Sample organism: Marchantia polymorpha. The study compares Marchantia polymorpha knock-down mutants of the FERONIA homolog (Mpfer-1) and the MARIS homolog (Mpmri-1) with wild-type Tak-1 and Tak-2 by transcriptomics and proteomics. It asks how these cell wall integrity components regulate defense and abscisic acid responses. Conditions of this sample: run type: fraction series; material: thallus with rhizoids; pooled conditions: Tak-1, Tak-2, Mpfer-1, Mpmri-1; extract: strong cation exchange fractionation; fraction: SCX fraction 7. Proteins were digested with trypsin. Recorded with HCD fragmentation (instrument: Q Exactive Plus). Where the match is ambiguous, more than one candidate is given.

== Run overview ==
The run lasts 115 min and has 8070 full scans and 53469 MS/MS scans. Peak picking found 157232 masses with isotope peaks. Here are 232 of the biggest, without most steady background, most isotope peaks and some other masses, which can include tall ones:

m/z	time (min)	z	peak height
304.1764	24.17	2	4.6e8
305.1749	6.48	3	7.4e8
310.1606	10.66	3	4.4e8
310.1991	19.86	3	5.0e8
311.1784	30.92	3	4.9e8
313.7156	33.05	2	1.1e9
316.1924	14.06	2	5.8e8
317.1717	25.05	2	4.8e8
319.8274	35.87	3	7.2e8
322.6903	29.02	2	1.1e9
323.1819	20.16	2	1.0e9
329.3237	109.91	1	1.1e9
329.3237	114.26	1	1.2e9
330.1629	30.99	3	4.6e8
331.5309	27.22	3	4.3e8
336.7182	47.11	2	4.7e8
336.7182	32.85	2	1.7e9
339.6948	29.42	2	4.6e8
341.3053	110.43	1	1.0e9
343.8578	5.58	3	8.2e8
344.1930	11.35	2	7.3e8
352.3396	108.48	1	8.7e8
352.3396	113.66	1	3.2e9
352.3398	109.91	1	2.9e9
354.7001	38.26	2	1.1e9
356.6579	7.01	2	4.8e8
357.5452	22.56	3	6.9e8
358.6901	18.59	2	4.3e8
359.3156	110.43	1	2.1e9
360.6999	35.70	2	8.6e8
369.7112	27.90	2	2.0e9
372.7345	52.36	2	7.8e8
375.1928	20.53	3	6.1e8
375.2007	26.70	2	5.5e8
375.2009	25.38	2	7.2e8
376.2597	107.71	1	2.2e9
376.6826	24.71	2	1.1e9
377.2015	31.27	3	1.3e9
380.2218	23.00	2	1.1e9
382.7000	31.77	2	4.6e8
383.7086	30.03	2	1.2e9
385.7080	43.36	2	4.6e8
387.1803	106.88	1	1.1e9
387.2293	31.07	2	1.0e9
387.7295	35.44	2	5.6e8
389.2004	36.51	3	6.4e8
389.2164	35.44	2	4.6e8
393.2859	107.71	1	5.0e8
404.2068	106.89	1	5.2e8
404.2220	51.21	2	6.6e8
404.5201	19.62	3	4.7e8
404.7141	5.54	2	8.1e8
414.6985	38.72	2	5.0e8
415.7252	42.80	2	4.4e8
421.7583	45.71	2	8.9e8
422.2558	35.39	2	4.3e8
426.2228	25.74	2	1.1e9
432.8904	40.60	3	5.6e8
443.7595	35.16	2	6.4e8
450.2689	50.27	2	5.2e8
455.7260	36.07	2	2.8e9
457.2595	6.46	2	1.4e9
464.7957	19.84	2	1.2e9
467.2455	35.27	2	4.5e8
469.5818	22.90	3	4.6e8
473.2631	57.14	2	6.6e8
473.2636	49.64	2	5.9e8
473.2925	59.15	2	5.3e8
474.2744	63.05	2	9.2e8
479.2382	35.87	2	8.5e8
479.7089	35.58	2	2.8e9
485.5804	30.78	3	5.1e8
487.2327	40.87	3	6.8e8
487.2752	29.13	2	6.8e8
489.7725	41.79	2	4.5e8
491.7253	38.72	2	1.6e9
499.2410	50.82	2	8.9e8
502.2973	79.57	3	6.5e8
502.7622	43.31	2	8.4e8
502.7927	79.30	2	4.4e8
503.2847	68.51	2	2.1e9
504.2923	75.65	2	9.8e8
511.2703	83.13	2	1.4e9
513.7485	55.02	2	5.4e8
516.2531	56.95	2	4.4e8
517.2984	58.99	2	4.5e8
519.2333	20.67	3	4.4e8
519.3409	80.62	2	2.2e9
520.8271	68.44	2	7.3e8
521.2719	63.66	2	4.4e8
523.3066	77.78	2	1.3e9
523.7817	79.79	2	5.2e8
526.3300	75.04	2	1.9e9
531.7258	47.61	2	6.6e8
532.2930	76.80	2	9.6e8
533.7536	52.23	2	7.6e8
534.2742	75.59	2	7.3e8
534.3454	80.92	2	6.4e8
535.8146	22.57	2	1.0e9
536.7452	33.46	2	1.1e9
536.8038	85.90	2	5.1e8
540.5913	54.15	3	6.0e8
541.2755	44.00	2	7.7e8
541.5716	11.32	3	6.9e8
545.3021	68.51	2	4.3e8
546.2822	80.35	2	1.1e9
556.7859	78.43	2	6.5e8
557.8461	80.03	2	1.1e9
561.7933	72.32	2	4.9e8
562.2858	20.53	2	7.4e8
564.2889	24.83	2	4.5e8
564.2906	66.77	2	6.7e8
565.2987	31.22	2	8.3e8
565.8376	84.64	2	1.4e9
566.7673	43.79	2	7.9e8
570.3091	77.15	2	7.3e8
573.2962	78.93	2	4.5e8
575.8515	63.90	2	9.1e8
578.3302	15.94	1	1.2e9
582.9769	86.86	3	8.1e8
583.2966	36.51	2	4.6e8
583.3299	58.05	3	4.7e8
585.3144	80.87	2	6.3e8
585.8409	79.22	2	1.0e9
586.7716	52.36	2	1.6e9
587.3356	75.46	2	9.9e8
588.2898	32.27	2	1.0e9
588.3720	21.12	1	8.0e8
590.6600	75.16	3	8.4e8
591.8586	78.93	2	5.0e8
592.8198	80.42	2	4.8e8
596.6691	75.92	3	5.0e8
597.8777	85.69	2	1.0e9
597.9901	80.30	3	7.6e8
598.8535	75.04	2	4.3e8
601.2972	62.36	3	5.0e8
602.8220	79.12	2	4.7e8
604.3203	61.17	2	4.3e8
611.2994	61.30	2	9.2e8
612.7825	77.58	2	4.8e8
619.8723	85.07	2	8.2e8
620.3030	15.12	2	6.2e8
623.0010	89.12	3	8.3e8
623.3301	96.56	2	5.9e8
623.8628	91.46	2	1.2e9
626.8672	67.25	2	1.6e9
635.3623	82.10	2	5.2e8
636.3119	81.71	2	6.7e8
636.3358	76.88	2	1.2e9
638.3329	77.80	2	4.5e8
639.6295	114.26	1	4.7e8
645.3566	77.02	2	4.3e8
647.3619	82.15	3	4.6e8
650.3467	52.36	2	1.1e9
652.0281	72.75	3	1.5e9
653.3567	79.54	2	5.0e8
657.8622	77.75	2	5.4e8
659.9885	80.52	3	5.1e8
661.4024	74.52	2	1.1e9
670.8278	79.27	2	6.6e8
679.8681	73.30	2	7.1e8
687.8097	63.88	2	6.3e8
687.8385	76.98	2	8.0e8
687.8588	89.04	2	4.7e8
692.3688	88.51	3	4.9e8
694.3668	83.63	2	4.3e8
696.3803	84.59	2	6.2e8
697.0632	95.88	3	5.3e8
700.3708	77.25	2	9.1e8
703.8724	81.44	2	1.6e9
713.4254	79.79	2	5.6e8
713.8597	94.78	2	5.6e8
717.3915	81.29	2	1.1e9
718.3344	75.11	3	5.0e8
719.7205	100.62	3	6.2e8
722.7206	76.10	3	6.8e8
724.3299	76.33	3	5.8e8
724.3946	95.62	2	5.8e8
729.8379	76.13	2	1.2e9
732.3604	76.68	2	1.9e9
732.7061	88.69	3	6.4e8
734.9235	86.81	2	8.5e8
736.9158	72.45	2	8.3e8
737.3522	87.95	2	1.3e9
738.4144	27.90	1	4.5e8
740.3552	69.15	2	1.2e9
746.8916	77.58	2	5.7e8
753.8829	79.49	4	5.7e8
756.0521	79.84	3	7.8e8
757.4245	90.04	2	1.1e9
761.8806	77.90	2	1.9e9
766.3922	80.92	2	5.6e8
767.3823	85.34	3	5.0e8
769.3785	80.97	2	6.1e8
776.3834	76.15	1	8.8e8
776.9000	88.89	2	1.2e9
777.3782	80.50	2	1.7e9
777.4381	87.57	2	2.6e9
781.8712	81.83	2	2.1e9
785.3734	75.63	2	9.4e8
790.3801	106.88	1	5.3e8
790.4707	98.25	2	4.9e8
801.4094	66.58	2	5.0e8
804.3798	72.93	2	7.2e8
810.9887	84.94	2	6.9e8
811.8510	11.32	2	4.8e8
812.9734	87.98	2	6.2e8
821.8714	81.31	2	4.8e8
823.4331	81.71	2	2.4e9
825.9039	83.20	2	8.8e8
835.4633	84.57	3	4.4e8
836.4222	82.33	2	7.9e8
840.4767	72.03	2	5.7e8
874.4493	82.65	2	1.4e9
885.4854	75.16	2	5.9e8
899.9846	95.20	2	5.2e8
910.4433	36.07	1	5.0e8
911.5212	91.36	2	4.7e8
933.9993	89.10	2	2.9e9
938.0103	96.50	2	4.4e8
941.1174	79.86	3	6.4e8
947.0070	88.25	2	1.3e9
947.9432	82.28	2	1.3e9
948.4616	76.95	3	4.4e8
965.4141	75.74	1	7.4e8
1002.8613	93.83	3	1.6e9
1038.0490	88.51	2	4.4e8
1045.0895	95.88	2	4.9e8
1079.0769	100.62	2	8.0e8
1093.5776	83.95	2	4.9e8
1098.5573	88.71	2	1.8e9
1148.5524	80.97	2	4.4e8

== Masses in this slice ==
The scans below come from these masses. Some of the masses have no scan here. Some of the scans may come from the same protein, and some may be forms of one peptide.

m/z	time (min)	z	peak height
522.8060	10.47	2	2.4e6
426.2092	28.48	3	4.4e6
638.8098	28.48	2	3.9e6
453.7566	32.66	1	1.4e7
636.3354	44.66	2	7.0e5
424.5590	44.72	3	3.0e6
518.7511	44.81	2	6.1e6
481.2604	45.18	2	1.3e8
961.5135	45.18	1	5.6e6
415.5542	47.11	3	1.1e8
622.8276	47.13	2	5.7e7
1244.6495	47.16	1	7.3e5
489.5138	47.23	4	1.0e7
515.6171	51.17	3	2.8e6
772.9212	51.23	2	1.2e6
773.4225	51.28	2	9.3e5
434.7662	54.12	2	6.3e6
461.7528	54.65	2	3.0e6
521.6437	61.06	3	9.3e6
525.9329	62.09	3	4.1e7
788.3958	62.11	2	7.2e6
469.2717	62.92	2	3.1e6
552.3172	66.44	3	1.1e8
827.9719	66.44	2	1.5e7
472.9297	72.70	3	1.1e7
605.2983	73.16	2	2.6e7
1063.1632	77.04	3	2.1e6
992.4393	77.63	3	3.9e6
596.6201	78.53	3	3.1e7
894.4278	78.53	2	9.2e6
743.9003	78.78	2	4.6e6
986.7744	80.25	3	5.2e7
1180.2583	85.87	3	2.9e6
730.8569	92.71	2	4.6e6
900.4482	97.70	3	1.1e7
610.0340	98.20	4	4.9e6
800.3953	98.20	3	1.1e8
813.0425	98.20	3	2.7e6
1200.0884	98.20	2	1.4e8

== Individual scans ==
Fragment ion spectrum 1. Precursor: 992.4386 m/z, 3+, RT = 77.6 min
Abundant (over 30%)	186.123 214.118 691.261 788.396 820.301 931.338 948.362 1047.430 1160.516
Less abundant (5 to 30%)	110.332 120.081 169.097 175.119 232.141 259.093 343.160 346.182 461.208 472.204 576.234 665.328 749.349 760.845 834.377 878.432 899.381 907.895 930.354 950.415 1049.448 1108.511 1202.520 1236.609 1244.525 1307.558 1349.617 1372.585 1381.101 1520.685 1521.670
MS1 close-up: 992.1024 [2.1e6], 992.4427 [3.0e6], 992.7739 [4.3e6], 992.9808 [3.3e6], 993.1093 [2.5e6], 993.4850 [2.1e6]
Candidate: NVEEVGLHPGTEEEFM(ox)IVQEDDDNGR as its M+1 isotope, firm, 99%
Source protein: S1 motif domain-containing protein (AXG93_2909s1020, A0A176WBY4)
Assignments:
ion	m/z
y9	1047.430
y8	948.362
a2	186.123
y7	820.301
b2	214.118
y8-NH3	931.338
y6	691.261
y10	1160.516
imm. F	120.081
y3	346.182
b4	472.204
b16(2+)	907.895
y5	576.234
y8-H2O	930.354
b3	343.160
b8	878.432
y11	1307.558
y4	461.208
y24(2+)	1381.101
b14	1520.685
b16-NH3(2+)	899.381
b14(2+)	760.845
y1	175.119
b15(2+)	834.377
y2	232.141
y21(2+)	1202.520
int. EE	259.093
y24-NH3(2+)	1372.585

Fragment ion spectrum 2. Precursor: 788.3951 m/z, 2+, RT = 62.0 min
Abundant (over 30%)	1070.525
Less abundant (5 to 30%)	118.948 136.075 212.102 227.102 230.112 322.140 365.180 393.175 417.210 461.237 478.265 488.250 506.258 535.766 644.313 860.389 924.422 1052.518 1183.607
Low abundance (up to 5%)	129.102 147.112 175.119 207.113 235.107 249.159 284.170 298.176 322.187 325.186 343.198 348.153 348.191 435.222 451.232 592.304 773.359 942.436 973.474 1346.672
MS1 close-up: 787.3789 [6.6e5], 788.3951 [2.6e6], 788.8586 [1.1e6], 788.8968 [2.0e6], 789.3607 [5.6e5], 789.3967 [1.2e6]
Candidate: ASAYLPLSESC(cam)IHK, firm, 99%
Source protein: S1 motif domain-containing protein (AXG93_2909s1020, A0A176WBY4)
Assignments:
ion	m/z
y9	1070.525
a4	365.180
y9(2+)	535.766
b4	393.175
b3-H2O	212.102
imm. Y	136.075
y10	1183.607
a5	478.265
y7	860.389
b3	230.112
b5	506.258
int. SAY	322.140
y9-H2O	1052.518
y5	644.313
b5-H2O	488.250
y2	284.170
y10(2+)	592.304
int. SAYL	435.222
int. AY	235.107
y8	973.474
y1	147.112
int. PLS	298.176
y6	773.359
int. AYL	348.191
int. AY-CO	207.113
y11	1346.672
y1-H2O	129.102

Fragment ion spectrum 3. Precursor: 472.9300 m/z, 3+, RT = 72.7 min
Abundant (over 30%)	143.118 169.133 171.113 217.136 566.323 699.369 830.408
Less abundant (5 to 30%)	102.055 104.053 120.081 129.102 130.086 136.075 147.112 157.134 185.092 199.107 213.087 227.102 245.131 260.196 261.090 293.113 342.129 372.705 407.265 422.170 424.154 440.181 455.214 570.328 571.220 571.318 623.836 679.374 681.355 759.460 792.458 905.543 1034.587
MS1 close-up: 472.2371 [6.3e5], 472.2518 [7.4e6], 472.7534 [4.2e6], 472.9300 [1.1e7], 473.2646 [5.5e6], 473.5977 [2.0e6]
Candidate: AVDPELLEQFKK, firm, 99%
Source protein: S1 motif domain-containing protein (MARPO_0023s0130, A0A2R6XCJ2)
Assignments:
ion	m/z
a2	143.118
y9(2+)	566.323
b2	171.113
y1	147.112
y6	792.458
y1-H2O	129.102
int. DPE	342.129
y7	905.543
imm. F	120.081
y10(2+)	623.836
y5	679.374
y1-NH3	130.086
y8	1034.587
int. DPEL	455.214
imm. E	102.055
Likely also present: IMEYFIK/2 at m/z 472.25, with b2 245.131, y2 260.196, y3 407.265, y4 570.328, y5 699.369, y6 830.408

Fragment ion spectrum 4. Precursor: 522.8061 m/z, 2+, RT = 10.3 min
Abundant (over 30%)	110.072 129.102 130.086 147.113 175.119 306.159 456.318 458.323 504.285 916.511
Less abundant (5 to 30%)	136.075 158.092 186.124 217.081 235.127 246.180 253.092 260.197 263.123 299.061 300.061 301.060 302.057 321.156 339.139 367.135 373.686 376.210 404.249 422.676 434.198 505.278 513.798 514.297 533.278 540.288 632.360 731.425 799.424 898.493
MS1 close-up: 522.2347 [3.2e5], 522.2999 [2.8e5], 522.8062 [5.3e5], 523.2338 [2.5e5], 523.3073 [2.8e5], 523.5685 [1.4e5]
Candidate: no peptide assigned

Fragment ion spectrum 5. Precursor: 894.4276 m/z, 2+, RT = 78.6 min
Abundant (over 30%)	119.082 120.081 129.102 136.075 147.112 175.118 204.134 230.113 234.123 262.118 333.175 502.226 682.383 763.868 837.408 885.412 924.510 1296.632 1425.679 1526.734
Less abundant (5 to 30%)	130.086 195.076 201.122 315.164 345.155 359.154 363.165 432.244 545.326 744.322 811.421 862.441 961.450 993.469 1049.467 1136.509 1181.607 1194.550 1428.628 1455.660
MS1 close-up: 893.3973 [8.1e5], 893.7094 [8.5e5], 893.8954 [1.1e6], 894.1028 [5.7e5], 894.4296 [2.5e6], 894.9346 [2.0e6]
Candidate: NFTEDEQLEHLVEGK, firm, 99%
Source protein: Cytidyltransferase-like domain-containing protein (Mp_3g25380, A0AAF6B4N3)
Assignments:
ion	m/z
a2	234.123
y13(2+)	763.868
b2	262.118
y2	204.134
y1-H2O	129.102
y13	1526.734
y1	147.112
y3	333.175
imm. F	120.081
precursor-H2O(2+)	885.412
y12	1425.679
y11	1296.632
y6	682.383
y8	924.510
y14(2+)	837.408
y7	811.421
y4	432.244
b12	1455.660
b3-H2O	345.155
y10	1181.607
y1-NH3	130.086
y3-H2O	315.164
y5	545.326
b3	363.165

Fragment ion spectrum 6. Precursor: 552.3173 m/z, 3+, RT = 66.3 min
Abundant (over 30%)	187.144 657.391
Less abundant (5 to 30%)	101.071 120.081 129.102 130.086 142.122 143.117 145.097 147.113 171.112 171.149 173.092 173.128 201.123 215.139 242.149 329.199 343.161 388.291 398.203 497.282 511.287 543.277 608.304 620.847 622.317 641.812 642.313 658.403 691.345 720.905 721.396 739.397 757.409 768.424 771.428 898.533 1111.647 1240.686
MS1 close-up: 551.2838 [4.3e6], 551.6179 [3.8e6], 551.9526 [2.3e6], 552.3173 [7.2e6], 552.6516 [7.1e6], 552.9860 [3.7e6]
Candidate: ITTVENVLQPGDKLK, firm, 99%
Source protein: S1 motif domain-containing protein (AXG93_2909s1020, A0A176WBY4)
Assignments:
ion	m/z
y6	657.391
a2	187.144
y8	898.533
y7-NH3	768.424
b2	215.139
y13(2+)	720.905
y14(2+)	771.428
int. TV-CO	173.128
imm. Q	101.071
y1-H2O	129.102
y1	147.113
y6(2+)	329.199
int. TV	201.123
int. PGDK	398.203
int. PGDKL	511.287
int. VEN	343.161
y11	1240.686
y1-NH3	130.086
b7	757.409
y3	388.291
y11(2+)	620.847
int. LQ	242.149
b7-H2O	739.397
y10	1111.647

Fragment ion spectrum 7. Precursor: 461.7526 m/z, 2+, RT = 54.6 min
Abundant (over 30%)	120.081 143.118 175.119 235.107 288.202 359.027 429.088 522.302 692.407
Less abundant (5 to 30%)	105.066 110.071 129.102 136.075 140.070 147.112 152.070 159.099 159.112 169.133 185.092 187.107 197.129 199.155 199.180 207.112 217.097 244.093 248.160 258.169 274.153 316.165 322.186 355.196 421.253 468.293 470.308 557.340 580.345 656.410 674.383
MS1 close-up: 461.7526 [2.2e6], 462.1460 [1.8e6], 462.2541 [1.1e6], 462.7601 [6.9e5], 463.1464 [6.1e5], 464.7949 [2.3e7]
Candidate: ETGITVFR, firm, 99%
Source protein: Beta-glucosidase (AXG93_2884s1200, A0A176WKR1)
Assignments:
ion	m/z
y4	522.302
imm. F	120.081
y1	175.119
y6	692.407
y2	322.186
y3	421.253

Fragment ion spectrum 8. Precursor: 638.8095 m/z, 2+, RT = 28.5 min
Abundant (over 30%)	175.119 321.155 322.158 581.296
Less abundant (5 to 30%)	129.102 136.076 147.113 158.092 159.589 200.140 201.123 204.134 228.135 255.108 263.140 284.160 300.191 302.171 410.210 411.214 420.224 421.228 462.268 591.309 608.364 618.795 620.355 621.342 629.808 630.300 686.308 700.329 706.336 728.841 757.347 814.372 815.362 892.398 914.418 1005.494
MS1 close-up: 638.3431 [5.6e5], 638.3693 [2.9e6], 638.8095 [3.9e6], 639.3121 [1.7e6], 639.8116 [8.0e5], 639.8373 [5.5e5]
Candidate: DRIGEDEVTSR, firm, 99%
Source protein: Cytidyltransferase-like domain-containing protein (Mp_3g25380, A0AAF6B4N3)
Assignments:
ion	m/z
y10(2+)	581.296
y1	175.119
y5	591.309
precursor-NH3(2+)	630.300
b2-NH3	255.108
b6	686.308
int. VT	201.123
precursor-H2O(2+)	629.808
y9	1005.494
y8	892.398
y1-NH3	158.092
b7	815.362
b8	914.418
y4	462.268
y6	706.336

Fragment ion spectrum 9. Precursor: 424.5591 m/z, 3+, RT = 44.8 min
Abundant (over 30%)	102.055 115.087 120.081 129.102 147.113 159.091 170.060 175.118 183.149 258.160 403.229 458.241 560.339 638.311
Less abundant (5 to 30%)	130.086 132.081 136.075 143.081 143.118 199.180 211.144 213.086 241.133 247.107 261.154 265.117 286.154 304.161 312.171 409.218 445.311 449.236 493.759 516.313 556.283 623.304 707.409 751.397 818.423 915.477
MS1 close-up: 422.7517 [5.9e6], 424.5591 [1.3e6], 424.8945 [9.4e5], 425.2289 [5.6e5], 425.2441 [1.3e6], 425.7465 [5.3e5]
Candidate: WVAPDEEGLKK, firm, 99%
Source protein: Flap endonuclease 1 (AXG93_2556s1090, A0A176VD42)
Assignments:
ion	m/z
y8(2+)	458.241
y1-H2O	129.102
imm. W	159.091
a2	258.160
imm. E	102.055
y1	147.113
y7	818.423
y9(2+)	493.759
y1-NH3	130.086
y8	915.477
y4	445.311
y8-H2O(2+)	449.236
b2	286.154

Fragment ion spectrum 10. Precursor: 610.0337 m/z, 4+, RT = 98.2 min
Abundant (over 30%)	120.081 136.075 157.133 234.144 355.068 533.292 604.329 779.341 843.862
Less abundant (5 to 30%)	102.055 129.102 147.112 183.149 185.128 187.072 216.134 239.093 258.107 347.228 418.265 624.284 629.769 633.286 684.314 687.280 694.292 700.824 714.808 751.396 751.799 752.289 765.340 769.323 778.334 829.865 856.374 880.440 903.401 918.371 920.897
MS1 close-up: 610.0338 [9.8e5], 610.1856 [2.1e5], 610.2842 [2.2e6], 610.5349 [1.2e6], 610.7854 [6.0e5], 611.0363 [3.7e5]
Candidate: ALDSPLEGVPFTYEEFADALSK plus a calcium ion in place of two protons (+37.947 Da), site not determined, good, 90%
Source protein: S1 motif domain-containing protein (AXG93_2909s1020, A0A176WBY4)
Assignments:
ion	m/z
imm. F	120.081
a2	157.133
y6	604.329
y2	234.144
y5	533.292
imm. Y	136.075
y4	418.265
imm. E	102.055
y7	751.396
b2	185.128
y13(2+)	778.334
y1	147.112
y3	347.228
y8	880.440
y1-H2O	129.102
y15(2+)	856.374
y16(2+)	920.897
int. EG	187.072
y13-H2O(2+)	769.323
int. ADA	258.107
y2-H2O	216.134

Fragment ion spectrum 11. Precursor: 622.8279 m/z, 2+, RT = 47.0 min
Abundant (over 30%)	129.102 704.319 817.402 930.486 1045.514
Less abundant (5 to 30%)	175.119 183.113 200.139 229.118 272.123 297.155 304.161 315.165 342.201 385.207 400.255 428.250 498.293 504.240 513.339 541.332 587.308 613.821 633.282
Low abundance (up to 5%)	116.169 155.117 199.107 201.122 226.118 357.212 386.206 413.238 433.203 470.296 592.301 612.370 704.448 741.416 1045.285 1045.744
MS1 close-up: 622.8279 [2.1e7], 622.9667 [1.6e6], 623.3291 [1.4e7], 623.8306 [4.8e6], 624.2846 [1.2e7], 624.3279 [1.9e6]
Candidate: AKDLLAEAEER, firm, 99%
Source protein: S1 motif domain-containing protein (AXG93_2909s1020, A0A176WBY4)
Assignments:
ion	m/z
y9	1045.514
y6	704.319
y7	817.402
y8	930.486
b2	200.139
b3	315.165
y5	633.282
y2	304.161
y4	504.240
int. LAEA	385.207
b4	428.250
y1	175.119
y10(2+)	587.308
b5	541.332
int. AEA	272.123
int. DL	229.118
a5	513.339
int. DLL	342.201
a4	400.255
b3-H2O	297.155
b2-NH3	183.113
precursor-H2O(2+)	613.821
int. KDLL	470.296
b6	612.370
y3	433.203
int. KDL	357.212
int. DL-CO	201.122
b7	741.416
int. DLLA	413.238

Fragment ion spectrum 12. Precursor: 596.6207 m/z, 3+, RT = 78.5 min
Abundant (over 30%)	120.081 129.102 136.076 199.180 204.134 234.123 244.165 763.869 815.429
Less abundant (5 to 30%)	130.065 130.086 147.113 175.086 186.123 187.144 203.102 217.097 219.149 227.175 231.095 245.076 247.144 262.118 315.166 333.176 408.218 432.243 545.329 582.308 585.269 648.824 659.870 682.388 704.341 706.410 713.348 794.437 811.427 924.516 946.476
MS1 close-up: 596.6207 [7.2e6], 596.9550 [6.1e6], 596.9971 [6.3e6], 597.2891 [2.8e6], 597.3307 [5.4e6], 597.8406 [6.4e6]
Same neutral mass as scan 5, at another charge and at about the same time. Shared peaks include that scan's y2, y3, y4, y5, y6, y7, y8 and y13(2+).
Candidate: NFTEDEQLEHLVEGK, firm, 99%
Source protein: Cytidyltransferase-like domain-containing protein (Mp_3g25380, A0AAF6B4N3)
Assignments:
ion	m/z
a2	234.123
imm. F	120.081
y2	204.134
y13(2+)	763.869
y1-H2O	129.102
y11(2+)	648.824
y7	811.427
b2	262.118
y3	333.176
y12(2+)	713.348
y1	147.113
y6	682.388
y8	924.516
y4	432.243
y12-H2O(2+)	704.341
y3-H2O	315.166
y5	545.329
y1-NH3	130.086
int. ED	245.076
y10-H2O(2+)	582.308
y2-H2O	186.123

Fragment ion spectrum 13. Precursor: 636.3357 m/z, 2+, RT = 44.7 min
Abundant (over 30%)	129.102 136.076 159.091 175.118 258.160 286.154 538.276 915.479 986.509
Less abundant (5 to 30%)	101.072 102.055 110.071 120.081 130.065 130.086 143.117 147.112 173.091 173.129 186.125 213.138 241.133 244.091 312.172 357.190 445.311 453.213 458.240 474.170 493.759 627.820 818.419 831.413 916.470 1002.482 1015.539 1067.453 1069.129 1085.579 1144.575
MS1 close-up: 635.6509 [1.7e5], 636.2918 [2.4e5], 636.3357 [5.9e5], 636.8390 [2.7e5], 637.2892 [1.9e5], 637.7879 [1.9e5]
The same neutral mass as scan 9, at another charge and at about the same time. Recurring here: scan 9's b2, y1, y4, y7, y8, y8(2+) and y9(2+).
Candidate: WVAPDEEGLKK, firm, 99%
Source protein: Flap endonuclease 1 (AXG93_2556s1090, A0A176VD42)
Assignments:
ion	m/z
a2	258.160
y9	986.509
y1-H2O	129.102
y8	915.479
b2	286.154
imm. W	159.091
y9(2+)	493.759
y8(2+)	458.240
y1	147.112
precursor-NH3(2+)	627.820
imm. E	102.055
y7	818.419
y10	1085.579
y4	445.311
b3	357.190
y1-NH3	130.086

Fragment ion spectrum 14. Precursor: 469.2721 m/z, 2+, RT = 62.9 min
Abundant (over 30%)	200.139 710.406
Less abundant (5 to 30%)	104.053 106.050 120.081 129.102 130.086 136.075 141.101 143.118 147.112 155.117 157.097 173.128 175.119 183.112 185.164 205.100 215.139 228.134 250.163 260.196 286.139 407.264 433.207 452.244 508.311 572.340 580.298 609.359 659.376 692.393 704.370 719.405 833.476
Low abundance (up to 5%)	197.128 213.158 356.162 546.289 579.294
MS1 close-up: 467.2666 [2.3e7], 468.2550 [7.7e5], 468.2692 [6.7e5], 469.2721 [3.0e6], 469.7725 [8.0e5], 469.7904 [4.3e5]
Candidate: NITTTFLK, firm, 99%
Source protein: Uncharacterized protein (AXG93_1247s1210, A0A176WN21)
Assignments:
ion	m/z
a2	200.139
y6	710.406
imm. F	120.081
y1-H2O	129.102
y1	147.112
b2	228.134
y5	609.359
y2	260.196
y1-NH3	130.086
y4	508.311
y3	407.264
int. IT	215.139
y6-H2O	692.393
int. IT-H2O	197.128

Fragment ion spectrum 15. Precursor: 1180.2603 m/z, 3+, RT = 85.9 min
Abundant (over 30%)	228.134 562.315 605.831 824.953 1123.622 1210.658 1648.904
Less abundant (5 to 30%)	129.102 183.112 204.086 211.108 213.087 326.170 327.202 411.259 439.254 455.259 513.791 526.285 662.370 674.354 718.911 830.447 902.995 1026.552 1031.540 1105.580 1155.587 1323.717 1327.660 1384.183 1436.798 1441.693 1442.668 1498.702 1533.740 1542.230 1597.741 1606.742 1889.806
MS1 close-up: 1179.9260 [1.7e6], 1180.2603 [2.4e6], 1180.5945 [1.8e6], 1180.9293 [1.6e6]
Candidate: LNVQSNDNNTQTFEQGVPDLISPPVRPPGFEK as its M+1 isotope, firm, 98%
Source protein: S1 motif domain-containing protein (MARPO_0023s0130, A0A2R6XCJ2)
Assignments:
ion	m/z
y15(2+)	824.953
b2	228.134
y10(2+)	562.315
y10	1123.622
y11(2+)	605.831
y15	1648.904
y11	1210.658
b3	327.202
int. PDL	326.170
y6	674.354
y28(2+)	1542.230
int. PDLIS	526.285
int. PD	213.087
y17(2+)	902.995
y13(2+)	718.911
b4	455.259
y19(2+)	1031.540
y7	830.447
int. PDLI	439.254
y12	1323.717
y9	1026.552
b2-NH3	211.108
y25(2+)	1384.183
y29-NH3(2+)	1597.741
y1-H2O	129.102
y21(2+)	1155.587
y12(2+)	662.370
y26(2+)	1441.693
y28-NH3(2+)	1533.740
y13	1436.798
int. LISP	411.259
y9(2+)	513.791

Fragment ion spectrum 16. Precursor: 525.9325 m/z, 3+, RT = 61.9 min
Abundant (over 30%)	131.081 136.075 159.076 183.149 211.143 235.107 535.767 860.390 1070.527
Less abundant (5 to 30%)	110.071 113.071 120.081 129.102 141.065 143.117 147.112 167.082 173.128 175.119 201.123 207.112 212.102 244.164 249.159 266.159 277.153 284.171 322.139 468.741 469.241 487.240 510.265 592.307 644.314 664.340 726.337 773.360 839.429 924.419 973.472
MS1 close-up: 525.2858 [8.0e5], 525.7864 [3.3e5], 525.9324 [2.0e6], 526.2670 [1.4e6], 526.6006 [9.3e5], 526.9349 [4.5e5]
Same neutral mass as scan 2, in a different charge state and at about the same time. Shared peaks include that scan's y2, y5, y6, y7, y8, y9, y9(2+) and y10(2+).
Candidate: ASAYLPLSESC(cam)IHK, firm, 99%
Source protein: S1 motif domain-containing protein (AXG93_2909s1020, A0A176WBY4)
Assignments:
ion	m/z
y9(2+)	535.767
imm. Y	136.075
int. LP-CO	183.149
y7	860.390
y9	1070.527
a2	131.081
b2	159.076
int. LP	211.143
int. AY	235.107
int. AY-CO	207.112
b3-H2O	212.102
int. YL-CO	249.159
y2	284.171
y8	973.472
int. SAY	322.139
y10(2+)	592.307
y1	147.112
y5	644.314
b2-H2O	141.065
y2-H2O	266.159
y6	773.360
int. LS-CO	173.128
y1-H2O	129.102
imm. H	110.071
y8(2+)	487.240
int. YL	277.153
int. LS	201.123

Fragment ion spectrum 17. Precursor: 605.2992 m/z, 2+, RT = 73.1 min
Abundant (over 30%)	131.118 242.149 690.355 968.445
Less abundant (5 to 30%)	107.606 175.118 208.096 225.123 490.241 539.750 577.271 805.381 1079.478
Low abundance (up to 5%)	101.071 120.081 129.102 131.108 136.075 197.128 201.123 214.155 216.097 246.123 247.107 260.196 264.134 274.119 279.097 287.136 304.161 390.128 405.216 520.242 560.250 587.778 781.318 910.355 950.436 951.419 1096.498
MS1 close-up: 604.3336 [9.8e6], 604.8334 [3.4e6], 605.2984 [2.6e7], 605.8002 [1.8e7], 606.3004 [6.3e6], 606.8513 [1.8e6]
Candidate: LQYDISWER, firm, 99%
Source protein: S1 motif domain-containing protein (AXG93_2909s1020, A0A176WBY4)
Assignments:
ion	m/z
y7	968.445
b2	242.149
y5	690.355
y4	577.271
y6	805.381
b2-NH3	225.123
y8-H2O(2+)	539.750
y8-NH3	1079.478
y1	175.118
y3	490.241
y8	1096.498
imm. Y	136.075
a2	214.155
y2	304.161
int. YD	279.097
imm. Q	101.071
b4	520.242
int. SW	274.119
int. IS	201.123
int. SW-CO	246.123
y2-NH3	287.136
y7-NH3	951.419
y4-NH3	560.250
b3	405.216
y7-H2O	950.436

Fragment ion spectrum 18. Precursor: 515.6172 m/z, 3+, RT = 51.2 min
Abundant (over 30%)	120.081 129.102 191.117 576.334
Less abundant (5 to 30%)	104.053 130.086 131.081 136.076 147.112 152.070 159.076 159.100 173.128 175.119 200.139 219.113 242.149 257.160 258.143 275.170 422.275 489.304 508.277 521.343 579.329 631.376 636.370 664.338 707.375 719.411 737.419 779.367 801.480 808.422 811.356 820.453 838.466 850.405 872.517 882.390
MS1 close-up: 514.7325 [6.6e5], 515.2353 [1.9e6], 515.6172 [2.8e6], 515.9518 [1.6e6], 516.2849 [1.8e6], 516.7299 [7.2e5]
Candidate: KPPVVDTTMSTLQK, firm, 99%
Source protein: S1 motif domain-containing protein (MARPO_0023s0130, A0A2R6XCJ2)
Assignments:
ion	m/z
y5	576.334
y1-H2O	129.102
y6	707.375
imm. M	104.053
y1	147.112
b6	636.370
b8	838.466
b4	422.275
y1-NH3	130.086
y2	275.170
y2-NH3	258.143
b8-H2O	820.453
y4	489.304
b5	521.343
b7-H2O	719.411
y2-H2O	257.160
int. PPVVD	508.277
y7	808.422
b7	737.419

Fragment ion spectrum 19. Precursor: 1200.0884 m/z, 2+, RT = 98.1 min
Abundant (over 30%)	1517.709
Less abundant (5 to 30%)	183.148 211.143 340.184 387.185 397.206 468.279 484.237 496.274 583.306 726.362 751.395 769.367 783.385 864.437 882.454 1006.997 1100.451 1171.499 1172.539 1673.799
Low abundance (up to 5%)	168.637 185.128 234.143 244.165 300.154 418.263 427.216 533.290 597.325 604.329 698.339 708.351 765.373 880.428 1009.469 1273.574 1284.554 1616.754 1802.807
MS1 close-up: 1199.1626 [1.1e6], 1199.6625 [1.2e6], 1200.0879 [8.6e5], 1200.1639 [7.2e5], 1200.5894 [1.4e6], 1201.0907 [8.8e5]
Compared with scan 10, the neutral mass is about 37.94 Da lighter. The peaks in common include scan 10's b2, y2, y4, y5, y6, y7 and y8.
Candidate: ALDSPLEGVPFTYEEFADALSK, firm, 99%
Source protein: S1 motif domain-containing protein (AXG93_2909s1020, A0A176WBY4)
Assignments:
ion	m/z
y13	1517.709
b9	882.454
y15	1673.799
b8	783.385
int. PLEGV	496.274
int. PLE	340.184
int. PL	211.143
int. PLEG	397.206
y18(2+)	1006.997
b9-H2O	864.437
b7	726.362
y7	751.395
b5	484.237
int. PL-CO	183.148
b4	387.185
y10	1172.539
y6	604.329
y2	234.143
b6	597.325
int. SPLE	427.216
y8	880.428
y9	1009.469
b2	185.128
y4	418.263
y5	533.290
b7-H2O	708.351
y11	1273.574
b3	300.154
b8-H2O	765.373

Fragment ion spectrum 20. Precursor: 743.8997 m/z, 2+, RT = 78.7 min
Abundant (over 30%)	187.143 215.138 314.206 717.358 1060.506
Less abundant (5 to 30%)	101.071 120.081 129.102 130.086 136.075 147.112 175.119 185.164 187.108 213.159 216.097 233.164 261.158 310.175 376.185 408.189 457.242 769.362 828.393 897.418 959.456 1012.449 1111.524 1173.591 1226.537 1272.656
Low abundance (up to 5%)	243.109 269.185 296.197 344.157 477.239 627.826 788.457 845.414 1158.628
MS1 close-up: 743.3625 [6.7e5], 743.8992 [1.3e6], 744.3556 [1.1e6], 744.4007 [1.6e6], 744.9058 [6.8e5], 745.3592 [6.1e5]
Candidate: TLVLTNQPYFYK, firm, 99%
Source protein: Cytidyltransferase-like domain-containing protein (Mp_3g25380, A0AAF6B4N3)
Assignments:
ion	m/z
b2	215.138
a2	187.143
y5	717.358
b3	314.206
y8	1060.506
y9	1173.591
imm. F	120.081
y10	1272.656
y7	959.456
int. LV-CO	185.164
int. TN	216.097
y3	457.242
y2	310.175
int. LV	213.159
y1	147.112
y1-H2O	129.102
y6-NH3	828.393
imm. Q	101.071
imm. Y	136.075
int. PYF	408.189
y1-NH3	130.086
y6	845.414
b3-H2O	296.197
int. TNQ	344.157
int. NQ	243.109
y10-H2O(2+)	627.826

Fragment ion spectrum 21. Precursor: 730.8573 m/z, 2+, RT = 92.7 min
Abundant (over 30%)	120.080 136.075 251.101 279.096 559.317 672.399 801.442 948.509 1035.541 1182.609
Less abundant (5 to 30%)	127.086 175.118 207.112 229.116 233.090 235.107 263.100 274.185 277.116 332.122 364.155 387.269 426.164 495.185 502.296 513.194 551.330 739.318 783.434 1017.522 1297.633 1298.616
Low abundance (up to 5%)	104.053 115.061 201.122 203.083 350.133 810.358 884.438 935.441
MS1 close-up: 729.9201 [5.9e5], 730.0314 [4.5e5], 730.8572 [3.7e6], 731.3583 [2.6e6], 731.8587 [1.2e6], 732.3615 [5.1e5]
Candidate: YDFSFEIGDLVR, firm, 99%
Source protein: S1 motif domain-containing protein (AXG93_2909s1020, A0A176WBY4)
Assignments:
ion	m/z
imm. F	120.080
imm. Y	136.075
y9	1035.541
y7	801.442
b2	279.096
y8	948.509
y5	559.317
y6	672.399
y10	1182.609
a2	251.101
y3	387.269
int. FS	235.107
y1	175.118
int. FS-CO	207.112
y11	1297.633
b4-H2O	495.185
b3	426.164
int. FE	277.116
int. DFS-H2O	332.122
b4	513.194
y4	502.296
int. DL	229.116
y7-H2O	783.434
y9-H2O	1017.522
y2	274.185
int. DF	263.100
int. DFS	350.133
int. DL-CO	201.122

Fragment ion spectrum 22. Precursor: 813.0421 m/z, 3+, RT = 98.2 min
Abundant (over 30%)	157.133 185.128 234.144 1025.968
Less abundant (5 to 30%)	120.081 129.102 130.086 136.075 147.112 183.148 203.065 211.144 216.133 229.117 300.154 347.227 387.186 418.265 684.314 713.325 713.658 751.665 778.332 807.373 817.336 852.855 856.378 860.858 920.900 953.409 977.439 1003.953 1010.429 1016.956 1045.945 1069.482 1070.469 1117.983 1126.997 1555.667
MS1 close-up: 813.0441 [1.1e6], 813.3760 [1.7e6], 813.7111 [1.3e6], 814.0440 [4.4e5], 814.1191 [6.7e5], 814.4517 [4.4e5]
Candidate: no peptide assigned

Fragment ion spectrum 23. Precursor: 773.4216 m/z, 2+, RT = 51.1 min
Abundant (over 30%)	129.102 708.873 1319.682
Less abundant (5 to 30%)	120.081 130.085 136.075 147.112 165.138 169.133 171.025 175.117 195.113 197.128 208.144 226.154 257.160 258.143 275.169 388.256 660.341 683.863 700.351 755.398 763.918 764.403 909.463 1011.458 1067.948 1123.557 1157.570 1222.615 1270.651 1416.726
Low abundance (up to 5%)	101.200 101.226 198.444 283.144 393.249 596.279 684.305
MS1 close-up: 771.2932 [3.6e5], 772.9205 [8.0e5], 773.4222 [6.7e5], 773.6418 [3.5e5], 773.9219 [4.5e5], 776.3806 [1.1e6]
Candidate: KPPVVDTTMSTLQK as its M+1 isotope, firm, 99%
Source protein: S1 motif domain-containing protein (MARPO_0023s0130, A0A2R6XCJ2)
Assignments:
ion	m/z
y13(2+)	708.873
y1-H2O	129.102
y12	1319.682
b2	226.154
y1	147.112
precursor-NH3(2+)	764.403
y10	1123.557
b12	1270.651
y2	275.169
y2-H2O	257.160
y12(2+)	660.341
y2-NH3	258.143
y13-NH3(2+)	700.351
precursor-H2O(2+)	763.918
y13	1416.726
y8	909.463
int. PV	197.128
y3	388.256
b11	1157.570
int. PV-CO	169.133
b2-H2O	208.144
y1-NH3	130.085
y11	1222.615
int. PP	195.113
int. PPVV	393.249

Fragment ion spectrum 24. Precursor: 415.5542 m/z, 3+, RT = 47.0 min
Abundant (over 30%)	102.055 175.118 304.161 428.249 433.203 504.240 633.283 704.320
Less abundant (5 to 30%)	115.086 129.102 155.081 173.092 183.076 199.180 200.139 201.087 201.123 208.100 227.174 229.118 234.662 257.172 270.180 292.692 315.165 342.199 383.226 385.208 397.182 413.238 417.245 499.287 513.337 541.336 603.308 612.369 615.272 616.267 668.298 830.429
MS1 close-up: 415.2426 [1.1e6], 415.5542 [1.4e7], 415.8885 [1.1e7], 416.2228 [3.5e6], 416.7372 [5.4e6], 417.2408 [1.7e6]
Same neutral mass as scan 11, in a different charge state and at about the same time. Recurring here: that scan's b5, b6, y1, y2, y3, y4, y5 and y6.
Candidate: AKDLLAEAEER, firm, 99%
Source protein: S1 motif domain-containing protein (AXG93_2909s1020, A0A176WBY4)
Assignments:
ion	m/z
y4	504.240
y2	304.161
y5	633.283
y3	433.203
imm. E	102.055
y1	175.118
y6	704.320
b4	428.249
y5-H2O	615.272
int. AE	201.087
int. LL-CO	199.180
int. DL-CO	201.123
b5	541.336
int. AE-CO	173.092
int. LAEA	385.208
b3	315.165
b6	612.369
int. DLL	342.199
int. DL	229.118
int. AE-H2O	183.076
b2	200.139
int. DLLA	413.238
y3-H2O(2+)	208.100
int. LL	227.174
a5	513.337

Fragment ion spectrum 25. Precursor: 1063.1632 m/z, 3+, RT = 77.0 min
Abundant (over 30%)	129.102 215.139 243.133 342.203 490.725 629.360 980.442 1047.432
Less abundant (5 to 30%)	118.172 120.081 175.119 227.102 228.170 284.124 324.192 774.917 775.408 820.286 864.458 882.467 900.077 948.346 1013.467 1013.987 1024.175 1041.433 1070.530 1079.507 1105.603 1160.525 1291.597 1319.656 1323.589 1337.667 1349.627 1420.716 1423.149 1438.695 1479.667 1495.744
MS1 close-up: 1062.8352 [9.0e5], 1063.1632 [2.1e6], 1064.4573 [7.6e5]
Candidate: VKNVEEVGLHPGTEEEFMIVQEDDDNGR as its M+2 isotope, tentative, 60%
Source protein: S1 motif domain-containing protein (AXG93_2909s1020, A0A176WBY4), if the peptide is right
Assignments:
ion	m/z
y9	1047.432
b2	228.170
imm. F	120.081
b10	1105.603
y1	175.119
y10	1160.525
y26(2+)	1479.667

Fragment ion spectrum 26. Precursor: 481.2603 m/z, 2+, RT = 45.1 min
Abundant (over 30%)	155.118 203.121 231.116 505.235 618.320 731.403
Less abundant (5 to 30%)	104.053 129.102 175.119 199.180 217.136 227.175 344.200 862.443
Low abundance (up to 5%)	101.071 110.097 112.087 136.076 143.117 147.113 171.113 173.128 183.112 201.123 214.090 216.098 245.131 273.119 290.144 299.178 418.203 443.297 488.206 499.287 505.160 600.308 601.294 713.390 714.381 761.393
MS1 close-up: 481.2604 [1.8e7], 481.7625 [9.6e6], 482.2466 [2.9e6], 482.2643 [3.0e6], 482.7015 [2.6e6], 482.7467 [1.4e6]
Candidate: VMILSQDR, firm, 99%
Source protein: S1 motif domain-containing protein (AXG93_2909s1020, A0A176WBY4)
Assignments:
ion	m/z
y6	731.403
a2	203.121
y5	618.320
b2	231.116
y4	505.235
y1	175.119
y7	862.443
int. MI-CO	217.136
int. IL-CO	199.180
b3	344.200
imm. M	104.053
int. IL	227.175
int. LS-CO	173.128
int. MI	245.131
y4-NH3	488.206
y3	418.203
y5-H2O	600.308
y2-NH3	273.119
y6-H2O	713.390
imm. Q	101.071
y5-NH3	601.294
y2	290.144
int. LS-H2O	183.112
y6-NH3	714.381
int. SQ	216.098
int. LS	201.123
imm. R-NH3	112.087

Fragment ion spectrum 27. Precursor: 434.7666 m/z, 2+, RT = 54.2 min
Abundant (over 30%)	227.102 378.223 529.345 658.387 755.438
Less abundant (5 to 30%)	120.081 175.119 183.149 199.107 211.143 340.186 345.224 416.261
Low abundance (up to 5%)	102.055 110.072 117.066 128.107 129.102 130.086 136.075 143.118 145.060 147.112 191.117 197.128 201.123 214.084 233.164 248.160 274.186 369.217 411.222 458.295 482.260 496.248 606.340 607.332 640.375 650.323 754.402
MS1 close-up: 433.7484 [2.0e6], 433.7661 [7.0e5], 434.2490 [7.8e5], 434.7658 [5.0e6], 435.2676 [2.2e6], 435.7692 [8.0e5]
Candidate: IPEIAAVR, firm, 99%
Source protein: S1 motif domain-containing protein (MARPO_0023s0130, A0A2R6XCJ2)
Assignments:
ion	m/z
y7(2+)	378.223
y5	529.345
y6	658.387
y7	755.438
int. PE	227.102
y4	416.261
int. PE-CO	199.107
y1	175.119
b3	340.186
y3	345.224
a2	183.149
b2	211.143
y7-H2O(2+)	369.217
y6-H2O	640.375
y2	274.186
int. PEIA	411.222
imm. E	102.055
int. PEIAA	482.260

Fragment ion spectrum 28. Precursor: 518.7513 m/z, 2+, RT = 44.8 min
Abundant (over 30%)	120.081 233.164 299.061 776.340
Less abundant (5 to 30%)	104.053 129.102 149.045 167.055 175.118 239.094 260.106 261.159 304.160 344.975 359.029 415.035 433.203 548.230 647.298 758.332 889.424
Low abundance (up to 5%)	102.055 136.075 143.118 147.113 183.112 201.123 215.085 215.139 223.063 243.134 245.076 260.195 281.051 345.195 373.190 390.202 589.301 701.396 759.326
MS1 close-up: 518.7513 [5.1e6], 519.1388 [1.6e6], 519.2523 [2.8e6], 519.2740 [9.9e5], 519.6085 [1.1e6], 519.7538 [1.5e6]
Candidate: FIEVDEER, firm, 99%
Source protein: S1 motif domain-containing protein (AXG93_2909s1020, A0A176WBY4)
Assignments:
ion	m/z
y6	776.340
a2	233.164
imm. F	120.081
y5	647.298
b2	261.159
y3	433.203
y6-H2O	758.332
y2	304.160
y4	548.230
y1	175.118
y7	889.424
int. IE	243.134
b3	390.202
int. IE-CO	215.139
imm. E	102.055
int. DE	245.076

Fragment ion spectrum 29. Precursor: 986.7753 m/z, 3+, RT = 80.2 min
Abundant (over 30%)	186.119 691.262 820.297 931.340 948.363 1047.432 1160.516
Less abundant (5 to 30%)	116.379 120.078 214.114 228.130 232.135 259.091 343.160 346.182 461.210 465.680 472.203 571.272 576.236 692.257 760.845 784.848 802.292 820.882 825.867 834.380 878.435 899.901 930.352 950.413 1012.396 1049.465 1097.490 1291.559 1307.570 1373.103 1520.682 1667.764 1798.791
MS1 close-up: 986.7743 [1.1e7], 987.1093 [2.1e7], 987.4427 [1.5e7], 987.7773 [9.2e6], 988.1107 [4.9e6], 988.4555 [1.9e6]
Candidate: NVEEVGLHPGTEEEFMIVQEDDDNGR, firm, 99%
Source protein: S1 motif domain-containing protein (AXG93_2909s1020, A0A176WBY4)
Assignments:
ion	m/z
y9	1047.432
y8	948.363
y7	820.297
y6	691.262
y10	1160.516
y8-NH3	931.340
y3	346.182
b15(2+)	834.380
b14(2+)	760.845
y5	576.236
b4	472.203
y4	461.210
y8-H2O	930.352
y11	1291.559
y24(2+)	1373.103
b3	343.160
b14	1520.682
y8-H2O(2+)	465.680
b16(2+)	899.901
b8	878.435
b16	1798.791
b15	1667.764
b15-NH3(2+)	825.867
int. EE	259.091
b5	571.272
y7-H2O	802.292

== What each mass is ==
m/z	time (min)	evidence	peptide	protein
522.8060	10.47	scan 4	unlabelled	-
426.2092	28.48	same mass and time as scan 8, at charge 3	DRIGEDEVTSR	Cytidyltransferase-like domain-containing protein (A0AAF6B4N3)
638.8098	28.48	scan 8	DRIGEDEVTSR	Cytidyltransferase-like domain-containing protein (A0AAF6B4N3)
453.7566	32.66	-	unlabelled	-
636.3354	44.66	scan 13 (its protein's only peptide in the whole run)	WVAPDEEGLKK	Flap endonuclease 1 (A0A176VD42) (rests on one peptide)
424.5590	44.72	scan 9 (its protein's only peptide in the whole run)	WVAPDEEGLKK	Flap endonuclease 1 (A0A176VD42) (rests on one peptide)
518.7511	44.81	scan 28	FIEVDEER	S1 motif domain-containing protein (A0A176WBY4)
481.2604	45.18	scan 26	VMILSQDR	S1 motif domain-containing protein (A0A176WBY4)
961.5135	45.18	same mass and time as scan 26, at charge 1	VMILSQDR	S1 motif domain-containing protein (A0A176WBY4)
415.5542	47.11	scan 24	AKDLLAEAEER	S1 motif domain-containing protein (A0A176WBY4)
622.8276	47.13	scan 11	AKDLLAEAEER	S1 motif domain-containing protein (A0A176WBY4)
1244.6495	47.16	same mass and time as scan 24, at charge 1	AKDLLAEAEER	S1 motif domain-containing protein (A0A176WBY4)
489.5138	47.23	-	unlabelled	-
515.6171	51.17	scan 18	KPPVVDTTMSTLQK	S1 motif domain-containing protein (A0A2R6XCJ2)
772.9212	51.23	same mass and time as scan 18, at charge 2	KPPVVDTTMSTLQK	S1 motif domain-containing protein (A0A2R6XCJ2)
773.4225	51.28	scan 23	KPPVVDTTMSTLQK as its M+1 isotope	S1 motif domain-containing protein (A0A2R6XCJ2)
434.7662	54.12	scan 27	IPEIAAVR	S1 motif domain-containing protein (A0A2R6XCJ2)
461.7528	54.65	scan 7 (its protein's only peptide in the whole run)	ETGITVFR	Beta-glucosidase (A0A176WKR1) (rests on one peptide)
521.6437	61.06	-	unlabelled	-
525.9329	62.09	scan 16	ASAYLPLSESC(cam)IHK	S1 motif domain-containing protein (A0A176WBY4)
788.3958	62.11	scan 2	ASAYLPLSESC(cam)IHK	S1 motif domain-containing protein (A0A176WBY4)
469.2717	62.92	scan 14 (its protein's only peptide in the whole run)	NITTTFLK	Uncharacterized protein (A0A176WN21) (rests on one peptide)
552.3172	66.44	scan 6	ITTVENVLQPGDKLK	S1 motif domain-containing protein (A0A176WBY4)
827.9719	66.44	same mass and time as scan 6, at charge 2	ITTVENVLQPGDKLK	S1 motif domain-containing protein (A0A176WBY4)
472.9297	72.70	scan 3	AVDPELLEQFKK	S1 motif domain-containing protein (A0A2R6XCJ2)
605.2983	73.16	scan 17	LQYDISWER	S1 motif domain-containing protein (A0A176WBY4)
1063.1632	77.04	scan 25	VKNVEEVGLHPGTEEEFMIVQEDDDNGR as its M+2 isotope (uncertain)	S1 motif domain-containing protein (A0A176WBY4), if the peptide is right
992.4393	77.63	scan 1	NVEEVGLHPGTEEEFM(ox)IVQEDDDNGR as its M+1 isotope	S1 motif domain-containing protein (A0A176WBY4)
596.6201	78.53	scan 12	NFTEDEQLEHLVEGK	Cytidyltransferase-like domain-containing protein (A0AAF6B4N3)
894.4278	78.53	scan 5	NFTEDEQLEHLVEGK	Cytidyltransferase-like domain-containing protein (A0AAF6B4N3)
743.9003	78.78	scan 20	TLVLTNQPYFYK	Cytidyltransferase-like domain-containing protein (A0AAF6B4N3)
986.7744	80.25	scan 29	NVEEVGLHPGTEEEFMIVQEDDDNGR	S1 motif domain-containing protein (A0A176WBY4)
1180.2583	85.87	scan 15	LNVQSNDNNTQTFEQGVPDLISPPVRPPGFEK as its M+1 isotope	S1 motif domain-containing protein (A0A2R6XCJ2)
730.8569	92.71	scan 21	YDFSFEIGDLVR	S1 motif domain-containing protein (A0A176WBY4)
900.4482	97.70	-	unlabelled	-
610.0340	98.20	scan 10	ALDSPLEGVPFTYEEFADALSK, carrying a calcium ion in place of two protons (+37.947 Da) at an undetermined site	S1 motif domain-containing protein (A0A176WBY4)
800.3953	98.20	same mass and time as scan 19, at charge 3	ALDSPLEGVPFTYEEFADALSK	S1 motif domain-containing protein (A0A176WBY4)
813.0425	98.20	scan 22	unlabelled	-
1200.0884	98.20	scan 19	ALDSPLEGVPFTYEEFADALSK	S1 motif domain-containing protein (A0A176WBY4)

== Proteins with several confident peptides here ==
- Scans 1, 2, 6, 10, 11, 16, 17, 19, 21, 24, 26, 28 and 29: 9 peptides of S1 motif domain-containing protein (AXG93_2909s1020, A0A176WBY4). These scans cover residues 70-80, 84-117, 136-149, 152-177, 185-193, 223-230 and 287-309 of its 399 residues. Scan 25 may belong here too.
- Scans 3, 15, 18, 23 and 27: 4 peptides of S1 motif domain-containing protein (MARPO_0023s0130, A0A2R6XCJ2). These scans cover residues 159-190, 615-628, 757-768 and 942-949 of its 1011 residues.
- Scans 5, 8, 12 and 20: 3 peptides of Cytidyltransferase-like domain-containing protein (Mp_3g25380, A0AAF6B4N3). These scans cover residues 138-148, 181-195 and 277-288 of its 386 residues.